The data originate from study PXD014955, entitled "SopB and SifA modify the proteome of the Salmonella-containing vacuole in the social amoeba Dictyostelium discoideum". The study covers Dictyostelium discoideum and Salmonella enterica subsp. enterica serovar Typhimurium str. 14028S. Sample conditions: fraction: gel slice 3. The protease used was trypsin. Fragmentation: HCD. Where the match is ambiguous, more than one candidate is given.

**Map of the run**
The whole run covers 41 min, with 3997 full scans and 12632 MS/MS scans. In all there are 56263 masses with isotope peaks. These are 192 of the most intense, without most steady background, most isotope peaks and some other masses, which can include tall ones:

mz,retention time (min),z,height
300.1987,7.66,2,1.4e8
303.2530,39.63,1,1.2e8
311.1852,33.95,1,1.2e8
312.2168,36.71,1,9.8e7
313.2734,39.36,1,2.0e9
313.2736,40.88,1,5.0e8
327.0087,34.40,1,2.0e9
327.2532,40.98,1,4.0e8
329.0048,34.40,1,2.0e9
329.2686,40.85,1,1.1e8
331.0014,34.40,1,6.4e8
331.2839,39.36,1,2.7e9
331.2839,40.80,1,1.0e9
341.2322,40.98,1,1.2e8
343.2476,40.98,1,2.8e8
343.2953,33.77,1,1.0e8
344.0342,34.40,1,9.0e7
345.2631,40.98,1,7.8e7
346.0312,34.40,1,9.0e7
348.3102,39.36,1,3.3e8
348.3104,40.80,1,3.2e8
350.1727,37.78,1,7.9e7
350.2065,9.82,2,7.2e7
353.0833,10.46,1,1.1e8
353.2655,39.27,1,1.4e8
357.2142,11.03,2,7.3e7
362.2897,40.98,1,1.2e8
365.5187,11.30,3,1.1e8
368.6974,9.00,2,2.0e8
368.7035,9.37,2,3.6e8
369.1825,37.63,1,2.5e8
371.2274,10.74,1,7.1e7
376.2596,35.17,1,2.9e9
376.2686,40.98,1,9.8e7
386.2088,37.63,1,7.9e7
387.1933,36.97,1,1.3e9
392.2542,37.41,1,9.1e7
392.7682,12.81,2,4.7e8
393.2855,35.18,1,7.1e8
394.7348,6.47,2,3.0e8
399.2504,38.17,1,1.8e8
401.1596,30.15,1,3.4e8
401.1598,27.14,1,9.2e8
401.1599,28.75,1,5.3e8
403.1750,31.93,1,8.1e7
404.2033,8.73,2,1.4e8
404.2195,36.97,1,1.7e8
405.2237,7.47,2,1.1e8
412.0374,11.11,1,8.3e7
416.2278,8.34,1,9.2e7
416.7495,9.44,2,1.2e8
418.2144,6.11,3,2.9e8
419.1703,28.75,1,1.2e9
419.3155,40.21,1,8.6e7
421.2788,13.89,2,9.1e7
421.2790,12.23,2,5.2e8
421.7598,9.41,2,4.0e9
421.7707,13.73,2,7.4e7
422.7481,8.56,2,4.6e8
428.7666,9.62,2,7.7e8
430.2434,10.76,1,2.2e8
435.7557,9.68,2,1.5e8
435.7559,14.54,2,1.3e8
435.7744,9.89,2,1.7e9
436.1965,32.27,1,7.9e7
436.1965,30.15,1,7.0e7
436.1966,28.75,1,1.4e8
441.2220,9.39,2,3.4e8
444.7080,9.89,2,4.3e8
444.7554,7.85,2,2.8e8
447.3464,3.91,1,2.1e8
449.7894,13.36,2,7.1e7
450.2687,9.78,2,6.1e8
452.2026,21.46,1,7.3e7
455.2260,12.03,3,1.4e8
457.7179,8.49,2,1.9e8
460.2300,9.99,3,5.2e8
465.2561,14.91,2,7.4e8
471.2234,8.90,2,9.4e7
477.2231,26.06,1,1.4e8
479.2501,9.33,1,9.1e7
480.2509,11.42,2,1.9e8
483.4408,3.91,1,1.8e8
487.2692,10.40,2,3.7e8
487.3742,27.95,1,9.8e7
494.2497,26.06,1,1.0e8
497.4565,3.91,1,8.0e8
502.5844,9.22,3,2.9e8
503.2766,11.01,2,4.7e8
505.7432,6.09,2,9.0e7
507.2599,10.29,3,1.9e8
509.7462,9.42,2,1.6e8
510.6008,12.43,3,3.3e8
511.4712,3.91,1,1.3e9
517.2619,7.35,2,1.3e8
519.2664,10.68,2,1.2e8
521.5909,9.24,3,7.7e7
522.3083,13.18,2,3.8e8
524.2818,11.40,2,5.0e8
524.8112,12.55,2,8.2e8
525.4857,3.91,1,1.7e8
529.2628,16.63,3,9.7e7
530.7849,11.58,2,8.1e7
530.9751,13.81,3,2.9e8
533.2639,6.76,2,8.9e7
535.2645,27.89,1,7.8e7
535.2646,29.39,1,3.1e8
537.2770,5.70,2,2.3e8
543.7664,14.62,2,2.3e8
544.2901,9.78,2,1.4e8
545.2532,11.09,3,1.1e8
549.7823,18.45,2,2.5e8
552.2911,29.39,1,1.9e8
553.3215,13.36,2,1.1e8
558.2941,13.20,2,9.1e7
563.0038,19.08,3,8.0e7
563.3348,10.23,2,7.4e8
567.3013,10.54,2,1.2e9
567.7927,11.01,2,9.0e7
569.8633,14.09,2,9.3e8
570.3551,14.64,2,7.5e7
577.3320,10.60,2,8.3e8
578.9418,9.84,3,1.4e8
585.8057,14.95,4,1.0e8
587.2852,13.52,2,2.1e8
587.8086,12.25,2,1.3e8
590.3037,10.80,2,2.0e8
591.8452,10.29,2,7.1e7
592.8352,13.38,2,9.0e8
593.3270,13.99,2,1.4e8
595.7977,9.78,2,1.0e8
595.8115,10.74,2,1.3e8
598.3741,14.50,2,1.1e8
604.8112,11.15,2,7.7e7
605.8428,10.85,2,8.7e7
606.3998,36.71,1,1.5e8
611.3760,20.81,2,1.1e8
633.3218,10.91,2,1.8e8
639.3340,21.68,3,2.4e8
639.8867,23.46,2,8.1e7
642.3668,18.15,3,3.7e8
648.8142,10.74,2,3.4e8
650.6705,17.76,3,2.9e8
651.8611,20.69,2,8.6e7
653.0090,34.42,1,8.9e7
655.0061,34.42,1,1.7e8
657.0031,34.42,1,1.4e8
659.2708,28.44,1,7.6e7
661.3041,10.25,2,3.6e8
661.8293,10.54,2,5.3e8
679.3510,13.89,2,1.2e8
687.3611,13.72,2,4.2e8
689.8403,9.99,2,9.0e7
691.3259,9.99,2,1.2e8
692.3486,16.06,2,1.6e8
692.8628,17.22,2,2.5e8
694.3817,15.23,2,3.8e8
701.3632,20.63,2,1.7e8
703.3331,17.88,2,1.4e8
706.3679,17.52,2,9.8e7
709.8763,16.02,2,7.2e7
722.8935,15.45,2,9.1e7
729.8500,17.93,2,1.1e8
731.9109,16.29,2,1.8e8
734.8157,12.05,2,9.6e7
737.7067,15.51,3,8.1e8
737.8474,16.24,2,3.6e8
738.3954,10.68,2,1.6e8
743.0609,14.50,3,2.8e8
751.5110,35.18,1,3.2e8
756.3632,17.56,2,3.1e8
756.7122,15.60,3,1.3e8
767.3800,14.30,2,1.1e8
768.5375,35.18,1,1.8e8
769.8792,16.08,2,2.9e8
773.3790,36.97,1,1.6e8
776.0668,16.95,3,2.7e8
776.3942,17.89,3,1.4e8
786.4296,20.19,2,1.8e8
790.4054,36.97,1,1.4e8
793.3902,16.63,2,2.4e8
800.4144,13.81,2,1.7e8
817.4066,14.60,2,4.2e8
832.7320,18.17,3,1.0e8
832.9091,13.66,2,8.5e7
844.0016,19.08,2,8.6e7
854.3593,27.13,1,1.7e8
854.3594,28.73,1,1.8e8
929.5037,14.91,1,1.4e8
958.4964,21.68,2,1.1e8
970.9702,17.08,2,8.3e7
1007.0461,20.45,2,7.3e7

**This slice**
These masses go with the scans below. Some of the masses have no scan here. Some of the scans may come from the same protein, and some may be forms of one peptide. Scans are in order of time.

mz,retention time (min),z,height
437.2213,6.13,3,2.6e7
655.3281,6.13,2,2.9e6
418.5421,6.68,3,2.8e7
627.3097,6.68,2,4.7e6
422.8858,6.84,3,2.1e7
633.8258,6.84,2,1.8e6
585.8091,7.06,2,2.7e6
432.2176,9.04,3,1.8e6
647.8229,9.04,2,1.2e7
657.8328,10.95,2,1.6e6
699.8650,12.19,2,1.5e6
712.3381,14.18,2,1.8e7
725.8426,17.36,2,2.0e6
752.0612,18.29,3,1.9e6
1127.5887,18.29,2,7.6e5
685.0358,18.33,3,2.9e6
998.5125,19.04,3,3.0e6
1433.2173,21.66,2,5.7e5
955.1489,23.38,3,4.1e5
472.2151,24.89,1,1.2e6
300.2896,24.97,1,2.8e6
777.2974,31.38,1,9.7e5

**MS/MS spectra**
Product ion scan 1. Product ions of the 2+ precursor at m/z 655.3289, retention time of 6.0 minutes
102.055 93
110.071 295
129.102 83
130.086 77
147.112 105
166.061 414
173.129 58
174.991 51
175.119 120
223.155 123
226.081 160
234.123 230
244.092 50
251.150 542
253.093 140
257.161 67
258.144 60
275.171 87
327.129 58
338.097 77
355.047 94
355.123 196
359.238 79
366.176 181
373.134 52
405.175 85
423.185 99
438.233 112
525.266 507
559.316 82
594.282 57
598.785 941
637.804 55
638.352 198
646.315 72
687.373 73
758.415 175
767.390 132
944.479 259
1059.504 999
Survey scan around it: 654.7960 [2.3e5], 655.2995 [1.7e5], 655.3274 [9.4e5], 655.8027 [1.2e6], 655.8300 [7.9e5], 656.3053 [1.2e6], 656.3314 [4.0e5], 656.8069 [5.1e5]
Putative peptide: IHDE[Carbamidomethyl]AQAELAR
Confidence: highly likely
Ions assigned:
y_1	175.119
y_3	359.238
y_5	559.316
y_6	687.373
y_7	758.415
y_8	944.479
y_9	1059.504
y_10^2	598.785
b_2	251.150
b_3	366.176
a_2	223.155
precursor-H2O^2	646.315
int HD	253.093
int DE[Carbamidomethyl]A-H2O	355.123
int DE[Carbamidomethyl]A	373.134
E immonium	102.055
H immonium	110.071

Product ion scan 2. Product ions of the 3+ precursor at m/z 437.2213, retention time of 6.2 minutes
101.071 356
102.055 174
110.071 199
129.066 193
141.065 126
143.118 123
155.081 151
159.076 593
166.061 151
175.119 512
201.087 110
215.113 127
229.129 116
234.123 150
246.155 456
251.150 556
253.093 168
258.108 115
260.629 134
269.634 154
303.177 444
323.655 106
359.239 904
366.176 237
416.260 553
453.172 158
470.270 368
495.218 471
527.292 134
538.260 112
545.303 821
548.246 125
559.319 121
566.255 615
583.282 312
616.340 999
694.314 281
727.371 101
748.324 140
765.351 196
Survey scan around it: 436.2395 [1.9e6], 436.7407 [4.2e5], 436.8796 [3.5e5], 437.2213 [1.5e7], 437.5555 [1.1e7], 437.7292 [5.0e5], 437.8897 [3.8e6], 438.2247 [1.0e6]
The same neutral mass as scan 1, at another charge and at about the same time. A modification may sit on another residue here, which would move the fragments between the two sites. Shared peaks include scan 1's b_2, b_3, y_1 and y_3.
Putative peptide: IHDEAQAE[Carbamidomethyl]LAR
Confidence: more likely than not
Ions assigned:
y_1	175.119
y_2	246.155
y_3	359.239
y_4	545.303
y_5	616.340
b_2	251.150
b_3	366.176
b_4	495.218
b_5	566.255
b_6	694.314
b_7	765.351
y_2-NH3	229.129
y_4-H2O	527.292
y_6-NH3	727.371
b_5-H2O	548.246
b_7-NH3	748.324
a_5	538.260
int EA	201.087
int HD	253.093
int AE[Carbamidomethyl]	258.108
int HDEA	453.172
Q immonium	101.071
E immonium	102.055
H immonium	110.071

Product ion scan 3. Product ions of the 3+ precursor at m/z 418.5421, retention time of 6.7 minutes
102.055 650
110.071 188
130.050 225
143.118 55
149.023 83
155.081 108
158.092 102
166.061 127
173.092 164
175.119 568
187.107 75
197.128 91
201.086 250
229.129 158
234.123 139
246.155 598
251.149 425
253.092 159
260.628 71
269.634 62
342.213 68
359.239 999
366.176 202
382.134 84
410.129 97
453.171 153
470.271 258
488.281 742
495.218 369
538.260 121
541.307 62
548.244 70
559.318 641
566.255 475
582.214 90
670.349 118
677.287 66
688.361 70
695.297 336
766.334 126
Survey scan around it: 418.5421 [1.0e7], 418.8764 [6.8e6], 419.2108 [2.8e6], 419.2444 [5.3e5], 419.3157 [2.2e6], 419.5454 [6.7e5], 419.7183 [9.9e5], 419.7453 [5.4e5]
Compared with scan 1, the neutral mass is about 56.04 Da lighter. Recurring here: that scan's b_2, b_3, y_1, y_3 and y_5.
Putative peptide: IHDEAQ[Deamidated]AELAR
Confidence: almost certain
Ions assigned:
y_1	175.119
y_2	246.155
y_3	359.239
y_4	488.281
y_5	559.318
y_6	688.361
b_2	251.149
b_3	366.176
b_4	495.218
b_5	566.255
b_6	695.297
b_7	766.334
y_1-NH3	158.092
y_2-NH3	229.129
y_3-NH3	342.213
y_4-H2O	470.271
y_5-H2O	541.307
y_6-H2O	670.349
b_5-H2O	548.244
b_6-H2O	677.287
a_5	538.260
int EA-CO	173.092
int EA	201.086
int HD	253.092
int HDE	382.134
int HDEA	453.171
E immonium	102.055
H immonium	110.071

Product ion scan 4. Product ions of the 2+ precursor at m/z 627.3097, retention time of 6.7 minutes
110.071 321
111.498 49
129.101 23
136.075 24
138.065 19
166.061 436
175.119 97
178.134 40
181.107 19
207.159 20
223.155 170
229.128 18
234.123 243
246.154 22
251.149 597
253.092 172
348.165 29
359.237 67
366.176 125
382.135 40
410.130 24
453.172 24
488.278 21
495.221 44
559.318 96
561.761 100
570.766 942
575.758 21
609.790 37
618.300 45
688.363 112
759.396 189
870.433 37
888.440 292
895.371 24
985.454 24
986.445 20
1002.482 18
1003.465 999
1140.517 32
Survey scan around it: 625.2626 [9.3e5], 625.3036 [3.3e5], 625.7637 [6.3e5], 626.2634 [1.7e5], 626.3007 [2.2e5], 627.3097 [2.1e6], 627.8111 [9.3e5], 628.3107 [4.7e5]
Same neutral mass as scan 3, in a different charge state and at about the same time. Recurring here: that scan's b_3, b_4, y_1, y_2, y_3, y_4, y_5 and y_6.
Putative peptide: IHDEAQ[Deamidated]AELAR
Confidence: almost certain
Ions assigned:
y_1	175.119
y_2	246.154
y_3	359.237
y_4	488.278
y_5	559.318
y_6	688.363
y_7	759.396
y_8	888.440
y_9	1003.465
y_10	1140.517
y_10^2	570.766
b_2	251.149
b_3	366.176
b_4	495.221
b_8	895.371
y_2-NH3	229.128
y_8-H2O	870.433
y_9-H2O	985.454
y_9-NH3	986.445
y_10-H2O^2	561.761
b_3-H2O	348.165
a_2	223.155
precursor-H2O^2	618.300
int HD	253.092
int HDE	382.135
int HDEA	453.172
H immonium	110.071

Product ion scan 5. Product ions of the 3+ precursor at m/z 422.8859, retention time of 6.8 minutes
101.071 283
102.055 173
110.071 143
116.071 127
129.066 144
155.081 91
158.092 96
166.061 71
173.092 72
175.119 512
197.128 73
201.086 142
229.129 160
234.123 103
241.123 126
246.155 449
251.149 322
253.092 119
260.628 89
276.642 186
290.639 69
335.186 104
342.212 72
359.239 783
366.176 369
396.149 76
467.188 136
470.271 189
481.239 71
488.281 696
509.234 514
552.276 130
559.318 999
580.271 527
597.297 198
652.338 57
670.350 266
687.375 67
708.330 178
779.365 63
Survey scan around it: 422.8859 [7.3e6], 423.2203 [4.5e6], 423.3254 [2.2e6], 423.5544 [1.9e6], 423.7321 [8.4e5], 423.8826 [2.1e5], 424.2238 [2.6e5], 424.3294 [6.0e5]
Compared with scan 1, this peptide measures about 43.01 Da lighter. Recurring here: that scan's b_2, b_3, y_1, y_3, y_5 and y_6.
Putative peptide: IHDE[Methyl]AQAELAR
Confidence: highly likely
Ions assigned:
y_1	175.119
y_2	246.155
y_3	359.239
y_4	488.281
y_5	559.318
y_6	687.375
b_2	251.149
b_3	366.176
b_4	509.234
b_5	580.271
b_5^2	290.639
b_6	708.330
b_7	779.365
y_1-NH3	158.092
y_2-NH3	229.129
y_3-NH3	342.212
y_4-H2O	470.271
y_6-NH3	670.350
y_6-H2O^2	335.186
a_4	481.239
a_5	552.276
int AE-CO	173.092
int AE	201.086
int HD	253.092
int HDE[Methyl]	396.149
int HDE[Methyl]A	467.188
Q immonium	101.071
E immonium	102.055
H immonium	110.071

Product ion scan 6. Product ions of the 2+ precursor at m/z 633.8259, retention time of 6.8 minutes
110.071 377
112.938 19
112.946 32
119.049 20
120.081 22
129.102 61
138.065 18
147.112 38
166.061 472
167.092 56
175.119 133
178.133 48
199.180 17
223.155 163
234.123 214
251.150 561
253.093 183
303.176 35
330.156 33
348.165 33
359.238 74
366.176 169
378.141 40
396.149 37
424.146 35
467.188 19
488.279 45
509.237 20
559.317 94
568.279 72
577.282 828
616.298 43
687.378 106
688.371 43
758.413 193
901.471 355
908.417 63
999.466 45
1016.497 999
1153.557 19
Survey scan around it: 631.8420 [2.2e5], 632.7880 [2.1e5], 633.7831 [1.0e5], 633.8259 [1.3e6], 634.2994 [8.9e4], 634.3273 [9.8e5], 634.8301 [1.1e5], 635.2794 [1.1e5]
The same neutral mass as scan 5, in a different charge state and at about the same time. The peaks in common include that scan's b_2, b_3, b_4, y_1, y_3, y_4, y_5 and y_6.
Putative peptide: IHDE[Methyl]AQAELAR
Confidence: highly likely
Ions assigned:
y_1	175.119
y_3	359.238
y_4	488.279
y_5	559.317
y_6	687.378
y_7	758.413
y_8	901.471
y_9	1016.497
y_10	1153.557
y_10^2	577.282
b_2	251.150
b_3	366.176
b_4	509.237
b_8	908.417
y_9-NH3	999.466
y_10-H2O^2	568.279
b_3-H2O	348.165
a_2	223.155
int HD	253.093
int HDE[Methyl]-H2O	378.141
int HDE[Methyl]	396.149
int HDE[Methyl]A	467.188
H immonium	110.071

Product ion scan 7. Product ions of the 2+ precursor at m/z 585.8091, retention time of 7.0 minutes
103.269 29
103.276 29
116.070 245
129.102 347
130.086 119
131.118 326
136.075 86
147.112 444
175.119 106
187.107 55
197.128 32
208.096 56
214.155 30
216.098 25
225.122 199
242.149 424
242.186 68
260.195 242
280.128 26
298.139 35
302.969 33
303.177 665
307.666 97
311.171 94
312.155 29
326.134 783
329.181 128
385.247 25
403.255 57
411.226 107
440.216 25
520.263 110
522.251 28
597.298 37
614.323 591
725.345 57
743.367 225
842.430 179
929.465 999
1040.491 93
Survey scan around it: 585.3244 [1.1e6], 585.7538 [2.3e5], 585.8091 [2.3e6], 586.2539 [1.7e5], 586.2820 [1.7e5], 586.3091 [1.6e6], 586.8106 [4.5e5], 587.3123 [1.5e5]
Putative peptide: IQSVEPVDQR
Confidence: almost certain
Ions assigned:
y_1	175.119
y_2	303.177
y_5	614.323
y_5^2	307.666
y_6	743.367
y_7	842.430
y_8	929.465
b_2	242.149
b_3	329.181
y_5-NH3	597.298
y_9-NH3	1040.491
y_9-H2O^2	520.263
b_2-NH3	225.122
b_3-H2O	311.171
b_3-NH3	312.155
b_4-NH3	411.226
a_2	214.155
int SV	187.107
int PV	197.128
int QS	216.098
int PVDQ	440.216

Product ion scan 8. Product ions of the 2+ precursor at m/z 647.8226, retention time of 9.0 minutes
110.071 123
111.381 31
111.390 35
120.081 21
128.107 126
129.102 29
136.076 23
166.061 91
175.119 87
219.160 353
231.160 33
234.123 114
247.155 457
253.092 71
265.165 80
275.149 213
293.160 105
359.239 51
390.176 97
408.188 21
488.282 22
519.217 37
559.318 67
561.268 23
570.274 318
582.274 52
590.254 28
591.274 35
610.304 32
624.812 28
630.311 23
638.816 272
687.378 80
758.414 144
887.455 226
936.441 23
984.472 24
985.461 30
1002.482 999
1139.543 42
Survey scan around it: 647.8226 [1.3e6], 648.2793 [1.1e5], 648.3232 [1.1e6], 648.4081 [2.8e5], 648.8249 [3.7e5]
Relative to scan 1, this peptide measures about 15.01 Da lighter. The peaks in common include that scan's y_1, y_3, y_5, y_6 and y_7.
Putative peptide: [Acetyl]-IHDEAQAELAR
Confidence: highly likely
Ions assigned:
y_1	175.119
y_3	359.239
y_4	488.282
y_5	559.318
y_6	687.378
y_7	758.414
y_8	887.455
y_9	1002.482
y_10	1139.543
y_10^2	570.274
b_2	293.160
b_3	408.188
y_9-H2O	984.472
y_9-NH3	985.461
y_10-H2O^2	561.268
b_2-H2O	275.149
b_3-H2O	390.176
b_4-H2O	519.217
b_5-H2O	590.254
a_1	128.107
a_2	265.165
precursor-H2O^2	638.816
int HD	253.092
H immonium	110.071

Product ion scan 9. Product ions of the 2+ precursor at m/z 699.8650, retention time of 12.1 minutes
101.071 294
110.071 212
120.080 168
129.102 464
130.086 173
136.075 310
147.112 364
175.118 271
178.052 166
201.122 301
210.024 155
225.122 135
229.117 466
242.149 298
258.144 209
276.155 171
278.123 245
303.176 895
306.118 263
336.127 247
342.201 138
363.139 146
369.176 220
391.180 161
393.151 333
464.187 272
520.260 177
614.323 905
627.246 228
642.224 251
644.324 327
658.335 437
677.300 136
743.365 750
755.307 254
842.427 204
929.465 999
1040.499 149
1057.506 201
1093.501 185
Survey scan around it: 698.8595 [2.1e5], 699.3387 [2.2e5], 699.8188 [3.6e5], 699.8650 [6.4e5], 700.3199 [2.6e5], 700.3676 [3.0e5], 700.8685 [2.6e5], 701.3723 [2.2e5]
Relative to scan 7, the neutral mass is about 228.11 Da heavier. Shared peaks include scan 7's y_1, y_2, y_5, y_6, y_7 and y_8.
Putative peptide: IDIQSVEPVDQR
Confidence: almost certain
Ions assigned:
y_1	175.118
y_2	303.176
y_5	614.323
y_6	743.365
y_7	842.427
y_8	929.465
b_2	229.117
b_3	342.201
y_9-NH3	1040.499
y_9-H2O^2	520.260
a_2	201.122
int IQ	242.149
Q immonium	101.071

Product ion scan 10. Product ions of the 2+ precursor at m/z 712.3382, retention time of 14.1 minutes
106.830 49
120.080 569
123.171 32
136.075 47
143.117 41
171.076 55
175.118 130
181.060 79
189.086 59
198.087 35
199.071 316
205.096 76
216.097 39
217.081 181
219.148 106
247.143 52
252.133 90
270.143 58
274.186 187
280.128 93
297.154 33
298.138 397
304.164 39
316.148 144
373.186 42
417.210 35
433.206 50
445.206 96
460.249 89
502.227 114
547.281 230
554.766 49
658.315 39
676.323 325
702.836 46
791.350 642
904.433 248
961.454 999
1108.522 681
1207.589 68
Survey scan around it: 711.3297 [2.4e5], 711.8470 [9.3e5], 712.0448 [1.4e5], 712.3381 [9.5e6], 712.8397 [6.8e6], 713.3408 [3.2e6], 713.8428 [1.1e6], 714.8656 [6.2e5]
Putative peptide: Q[Deamidated]SVFGLDESGEVR
Confidence: almost certain
Ions assigned:
y_1	175.118
y_2	274.186
y_4	460.249
y_5	547.281
y_6	676.323
y_7	791.350
y_8	904.433
y_9	961.454
y_10	1108.522
y_10^2	554.766
y_11	1207.589
b_2	217.081
b_3	316.148
y_6-H2O	658.315
b_2-H2O	199.071
b_3-H2O	298.138
b_4-H2O	445.206
b_5-H2O	502.227
a_2	189.086
int FG	205.096
int VF-CO	219.148
int VF	247.143
int VFG	304.164
int FGLD	433.206
F immonium	120.080

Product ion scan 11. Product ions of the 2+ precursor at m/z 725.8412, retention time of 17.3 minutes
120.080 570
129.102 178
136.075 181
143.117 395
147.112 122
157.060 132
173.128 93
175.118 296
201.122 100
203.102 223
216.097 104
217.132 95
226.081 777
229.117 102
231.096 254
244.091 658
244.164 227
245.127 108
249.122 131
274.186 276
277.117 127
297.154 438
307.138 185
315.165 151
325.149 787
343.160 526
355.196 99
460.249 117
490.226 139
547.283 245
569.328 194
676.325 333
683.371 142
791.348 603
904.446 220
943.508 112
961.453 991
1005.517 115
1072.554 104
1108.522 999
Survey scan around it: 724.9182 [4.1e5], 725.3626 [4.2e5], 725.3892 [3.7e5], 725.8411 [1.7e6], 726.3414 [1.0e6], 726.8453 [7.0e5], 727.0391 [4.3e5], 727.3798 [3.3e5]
Against scan 10, this peptide measures about 27.01 Da heavier. Recurring here: scan 10's y_1, y_2, y_4, y_5, y_6, y_7, y_9 and y_10. Moved by the same mass: that scan's b_2 to 244.091, b_3 to 343.160.
Putative peptide: [Formyl]-QSVFGLDESGEVR
Confidence: highly likely
Ions assigned:
y_1	175.118
y_2	274.186
y_4	460.249
y_5	547.283
y_6	676.325
y_7	791.348
y_9	961.453
y_10	1108.522
b_1	157.060
b_2	244.091
b_3	343.160
b_4	490.226
b_2-H2O	226.081
b_3-H2O	325.149
a_2	216.097
a_3	315.165
int LD-CO	201.122
int LD	229.117
F immonium	120.080

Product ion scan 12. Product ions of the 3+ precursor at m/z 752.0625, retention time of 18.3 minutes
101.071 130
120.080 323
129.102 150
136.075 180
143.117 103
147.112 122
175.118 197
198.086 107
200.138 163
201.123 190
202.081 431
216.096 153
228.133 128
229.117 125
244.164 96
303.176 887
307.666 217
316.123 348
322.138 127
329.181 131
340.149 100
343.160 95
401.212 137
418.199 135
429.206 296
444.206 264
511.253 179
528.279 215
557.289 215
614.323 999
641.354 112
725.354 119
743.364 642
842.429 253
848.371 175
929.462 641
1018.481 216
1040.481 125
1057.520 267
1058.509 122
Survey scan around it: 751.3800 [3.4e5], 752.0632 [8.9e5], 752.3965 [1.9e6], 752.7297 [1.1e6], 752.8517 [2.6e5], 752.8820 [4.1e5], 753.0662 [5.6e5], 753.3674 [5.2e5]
Relative to scan 9, the neutral mass is about 855.45 Da heavier. Recurring here: scan 9's y_1, y_2, y_5, y_6, y_7 and y_8.
Putative peptide: SNNLVITNIDIQSVEPVDQR
Confidence: almost certain
Ions assigned:
y_1	175.118
y_2	303.176
y_3	418.199
y_5	614.323
y_5^2	307.666
y_6	743.364
y_7	842.429
y_8	929.462
y_9	1057.520
b_2	202.081
b_3	316.123
b_4	429.206
b_5	528.279
b_6	641.354
y_6-H2O	725.354
y_9-NH3	1040.481
b_5-NH3	511.253
a_4	401.212
int TN-H2O	198.086
int NL-CO	200.138
int ID-CO	201.123
int TN	216.096
int NL	228.133
int ID	229.117
int ITN	329.181
int NID	343.160
int TNID	444.206
Q immonium	101.071

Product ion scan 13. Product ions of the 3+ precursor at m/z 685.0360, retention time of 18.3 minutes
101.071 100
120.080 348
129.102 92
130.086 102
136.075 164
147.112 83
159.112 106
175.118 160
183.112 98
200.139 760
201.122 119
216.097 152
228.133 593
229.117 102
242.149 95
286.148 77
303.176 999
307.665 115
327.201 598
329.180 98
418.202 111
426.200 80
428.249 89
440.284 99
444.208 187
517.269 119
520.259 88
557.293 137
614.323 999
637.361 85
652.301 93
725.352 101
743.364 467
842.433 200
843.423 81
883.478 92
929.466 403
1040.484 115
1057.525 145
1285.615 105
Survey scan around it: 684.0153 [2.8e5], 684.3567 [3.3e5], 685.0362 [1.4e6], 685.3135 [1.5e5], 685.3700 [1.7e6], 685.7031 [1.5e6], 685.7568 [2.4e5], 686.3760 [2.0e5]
Against scan 12, this peptide measures about 201.08 Da lighter. Shared peaks include scan 12's y_2, y_3, y_5, y_5^2, y_6, y_7, y_8 and y_9. Shifted by that mass: scan 12's b_4 to 228.133 (b_2 here), b_5 to 327.201 (b_3 here), b_6 to 440.284 (b_4 here).
Putative peptide: NLVITNIDIQSVEPVDQR
Confidence: almost certain
Ions assigned:
y_1	175.118
y_2	303.176
y_3	418.202
y_4	517.269
y_5	614.323
y_5^2	307.665
y_6	743.364
y_7	842.433
y_8	929.466
y_9	1057.525
b_2	228.133
b_3	327.201
b_4	440.284
b_8	883.478
y_2-NH3	286.148
y_6-H2O	725.352
y_9-H2O^2	520.259
b_6-H2O	637.361
a_2	200.139
int ID-CO	201.122
int TN	216.097
int ID	229.117
int IQ	242.149
int ITN	329.180
int VITN	428.249
int TNID	444.208
Q immonium	101.071

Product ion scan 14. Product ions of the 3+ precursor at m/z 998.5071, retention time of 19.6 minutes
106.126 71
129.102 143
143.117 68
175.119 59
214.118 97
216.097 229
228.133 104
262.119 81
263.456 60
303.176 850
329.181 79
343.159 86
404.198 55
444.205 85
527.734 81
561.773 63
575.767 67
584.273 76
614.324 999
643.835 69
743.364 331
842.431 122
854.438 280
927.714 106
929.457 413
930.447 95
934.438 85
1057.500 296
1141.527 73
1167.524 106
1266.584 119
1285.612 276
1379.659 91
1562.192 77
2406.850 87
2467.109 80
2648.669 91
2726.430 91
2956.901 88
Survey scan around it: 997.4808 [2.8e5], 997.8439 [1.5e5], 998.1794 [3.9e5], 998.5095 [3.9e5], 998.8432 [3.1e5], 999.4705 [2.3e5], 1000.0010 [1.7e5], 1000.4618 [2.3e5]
Putative peptide: KN[Deamidated]FSFNSNNLVITNIDIQSVEPVDQR isolated at M+1
Confidence: less likely
Could also be: KNFSFN[Deamidated]SNNLVITNIDIQSVEPVDQR isolated at M+1 - less likely; KNFSFNSN[Deamidated]NLVITNIDIQSVEPVDQR isolated at M+1 - less likely; KNFSFNSNN[Deamidated]LVITNIDIQSVEPVDQR isolated at M+1 - less likely
Ions assigned for the leading candidate:
y_1	175.119
y_2	303.176
y_5	614.324
y_6	743.364
y_7	842.431
y_8	929.457
b_9^2	527.734
b_10	1167.524
b_10^2	584.273
b_15^2	854.438
b_10-NH3^2	575.767
int TN	216.097
int NL	228.133
int FN	262.119
int ITN	329.181
int NID	343.159
int TNID	444.205

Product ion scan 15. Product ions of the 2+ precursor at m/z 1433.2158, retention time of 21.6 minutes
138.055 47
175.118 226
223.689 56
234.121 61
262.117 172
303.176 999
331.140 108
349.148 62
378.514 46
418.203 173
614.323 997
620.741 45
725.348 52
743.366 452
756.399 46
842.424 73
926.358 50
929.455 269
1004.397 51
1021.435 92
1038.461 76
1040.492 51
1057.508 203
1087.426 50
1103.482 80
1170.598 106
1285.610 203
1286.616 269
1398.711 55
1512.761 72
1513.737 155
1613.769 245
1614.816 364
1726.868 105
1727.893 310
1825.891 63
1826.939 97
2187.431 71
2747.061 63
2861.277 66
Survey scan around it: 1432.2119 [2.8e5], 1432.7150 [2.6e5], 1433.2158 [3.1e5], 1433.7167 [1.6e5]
Putative peptide: NFSFNSNNLVITN[Deamidated]IDIQSVEPVDQR isolated at M+1
Confidence: about even
Could also be: NFSFNSNNLVITNIDIQSVEPVDQR isolated at M+2 - less likely
Either deamidation, or the instrument picked a heavier isotope.
Ions assigned for the leading candidate:
y_1	175.118
y_2	303.176
y_3	418.203
y_5	614.323
y_6	743.366
y_7	842.424
y_8	929.455
y_9	1057.508
y_10	1170.598
y_11	1285.610
y_12	1398.711
y_13	1513.737
y_15	1727.893
y_16	1826.939
b_2	262.117
b_3	349.148
b_9	1038.461
y_6-H2O	725.348
y_9-NH3	1040.492
b_3-H2O	331.140
b_9-NH3	1021.435
a_2	234.121
y_11 iso1	1286.616

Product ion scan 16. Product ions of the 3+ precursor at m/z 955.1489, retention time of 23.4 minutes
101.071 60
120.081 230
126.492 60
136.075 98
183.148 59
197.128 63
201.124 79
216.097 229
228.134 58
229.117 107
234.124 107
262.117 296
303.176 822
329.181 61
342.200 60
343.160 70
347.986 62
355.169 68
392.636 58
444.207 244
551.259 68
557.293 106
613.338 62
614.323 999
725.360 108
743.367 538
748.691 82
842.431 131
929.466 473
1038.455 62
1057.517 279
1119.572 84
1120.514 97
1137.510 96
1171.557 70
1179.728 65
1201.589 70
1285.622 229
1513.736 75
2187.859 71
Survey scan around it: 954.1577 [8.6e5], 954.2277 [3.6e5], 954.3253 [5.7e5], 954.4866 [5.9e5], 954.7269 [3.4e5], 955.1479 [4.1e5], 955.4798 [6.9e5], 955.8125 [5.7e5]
Against scan 12, this peptide measures about 609.26 Da heavier. Recurring here: that scan's y_2, y_5, y_6, y_7, y_8 and y_9. Shifted by that mass: that scan's b_4 to 1038.455 (b_9 here).
Putative peptide: NFSFNSNNLVITNIDIQSVEPVDQR
Confidence: highly likely
Ions assigned:
y_2	303.176
y_5	614.323
y_6	743.367
y_7	842.431
y_8	929.466
y_9	1057.517
y_11	1285.622
b_2	262.117
b_9	1038.455
b_10	1137.510
y_6-H2O	725.360
b_10-NH3	1120.514
a_2	234.124
int PV	197.128
int ID-CO	201.124
int TN	216.097
int NL	228.134
int ID	229.117
int ITN	329.181
int IDI	342.200
int NID	343.160
int TNID	444.207
Q immonium	101.071
F immonium	120.081

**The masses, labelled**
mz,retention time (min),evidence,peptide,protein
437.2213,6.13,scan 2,IHDEAQAE[Carbamidomethyl]LAR (uncertain),"mvpA, if the peptide is right"
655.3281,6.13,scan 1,IHDE[Carbamidomethyl]AQAELAR,mvpA
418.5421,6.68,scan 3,IHDEAQ[Deamidated]AELAR,mvpA
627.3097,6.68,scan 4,IHDEAQ[Deamidated]AELAR,mvpA
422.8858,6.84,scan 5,IHDE[Methyl]AQAELAR,mvpA
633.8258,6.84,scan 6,IHDE[Methyl]AQAELAR,mvpA
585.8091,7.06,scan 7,IQSVEPVDQR,mvpA
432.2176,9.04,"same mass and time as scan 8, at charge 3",[Acetyl]-IHDEAQAELAR,mvpA
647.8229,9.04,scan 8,[Acetyl]-IHDEAQAELAR,mvpA
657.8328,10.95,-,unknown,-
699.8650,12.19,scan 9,IDIQSVEPVDQR,mvpA
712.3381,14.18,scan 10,Q[Deamidated]SVFGLDESGEVR,mvpA
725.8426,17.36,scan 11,[Formyl]-QSVFGLDESGEVR,mvpA
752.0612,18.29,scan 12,SNNLVITNIDIQSVEPVDQR,mvpA
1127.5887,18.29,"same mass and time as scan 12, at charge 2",SNNLVITNIDIQSVEPVDQR,mvpA
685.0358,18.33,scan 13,NLVITNIDIQSVEPVDQR,mvpA
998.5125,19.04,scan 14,KN[Deamidated]FSFNSNNLVITNIDIQSVEPVDQR isolated at M+1 (uncertain),mvpA
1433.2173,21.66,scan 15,NFSFNSNNLVITN[Deamidated]IDIQSVEPVDQR isolated at M+1 (uncertain),mvpA
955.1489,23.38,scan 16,NFSFNSNNLVITNIDIQSVEPVDQR,mvpA
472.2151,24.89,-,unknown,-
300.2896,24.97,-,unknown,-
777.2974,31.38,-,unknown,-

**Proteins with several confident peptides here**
- Scans 1, 3, 4, 5, 6, 7, 8, 9, 10, 11, 12, 13, 14, 15 and 16: 8 peptides of Major vault protein alpha (mvpA, P34118). These scans cover residues 585-623 and 667-677 of its 843 residues. Scan 2 may belong here too.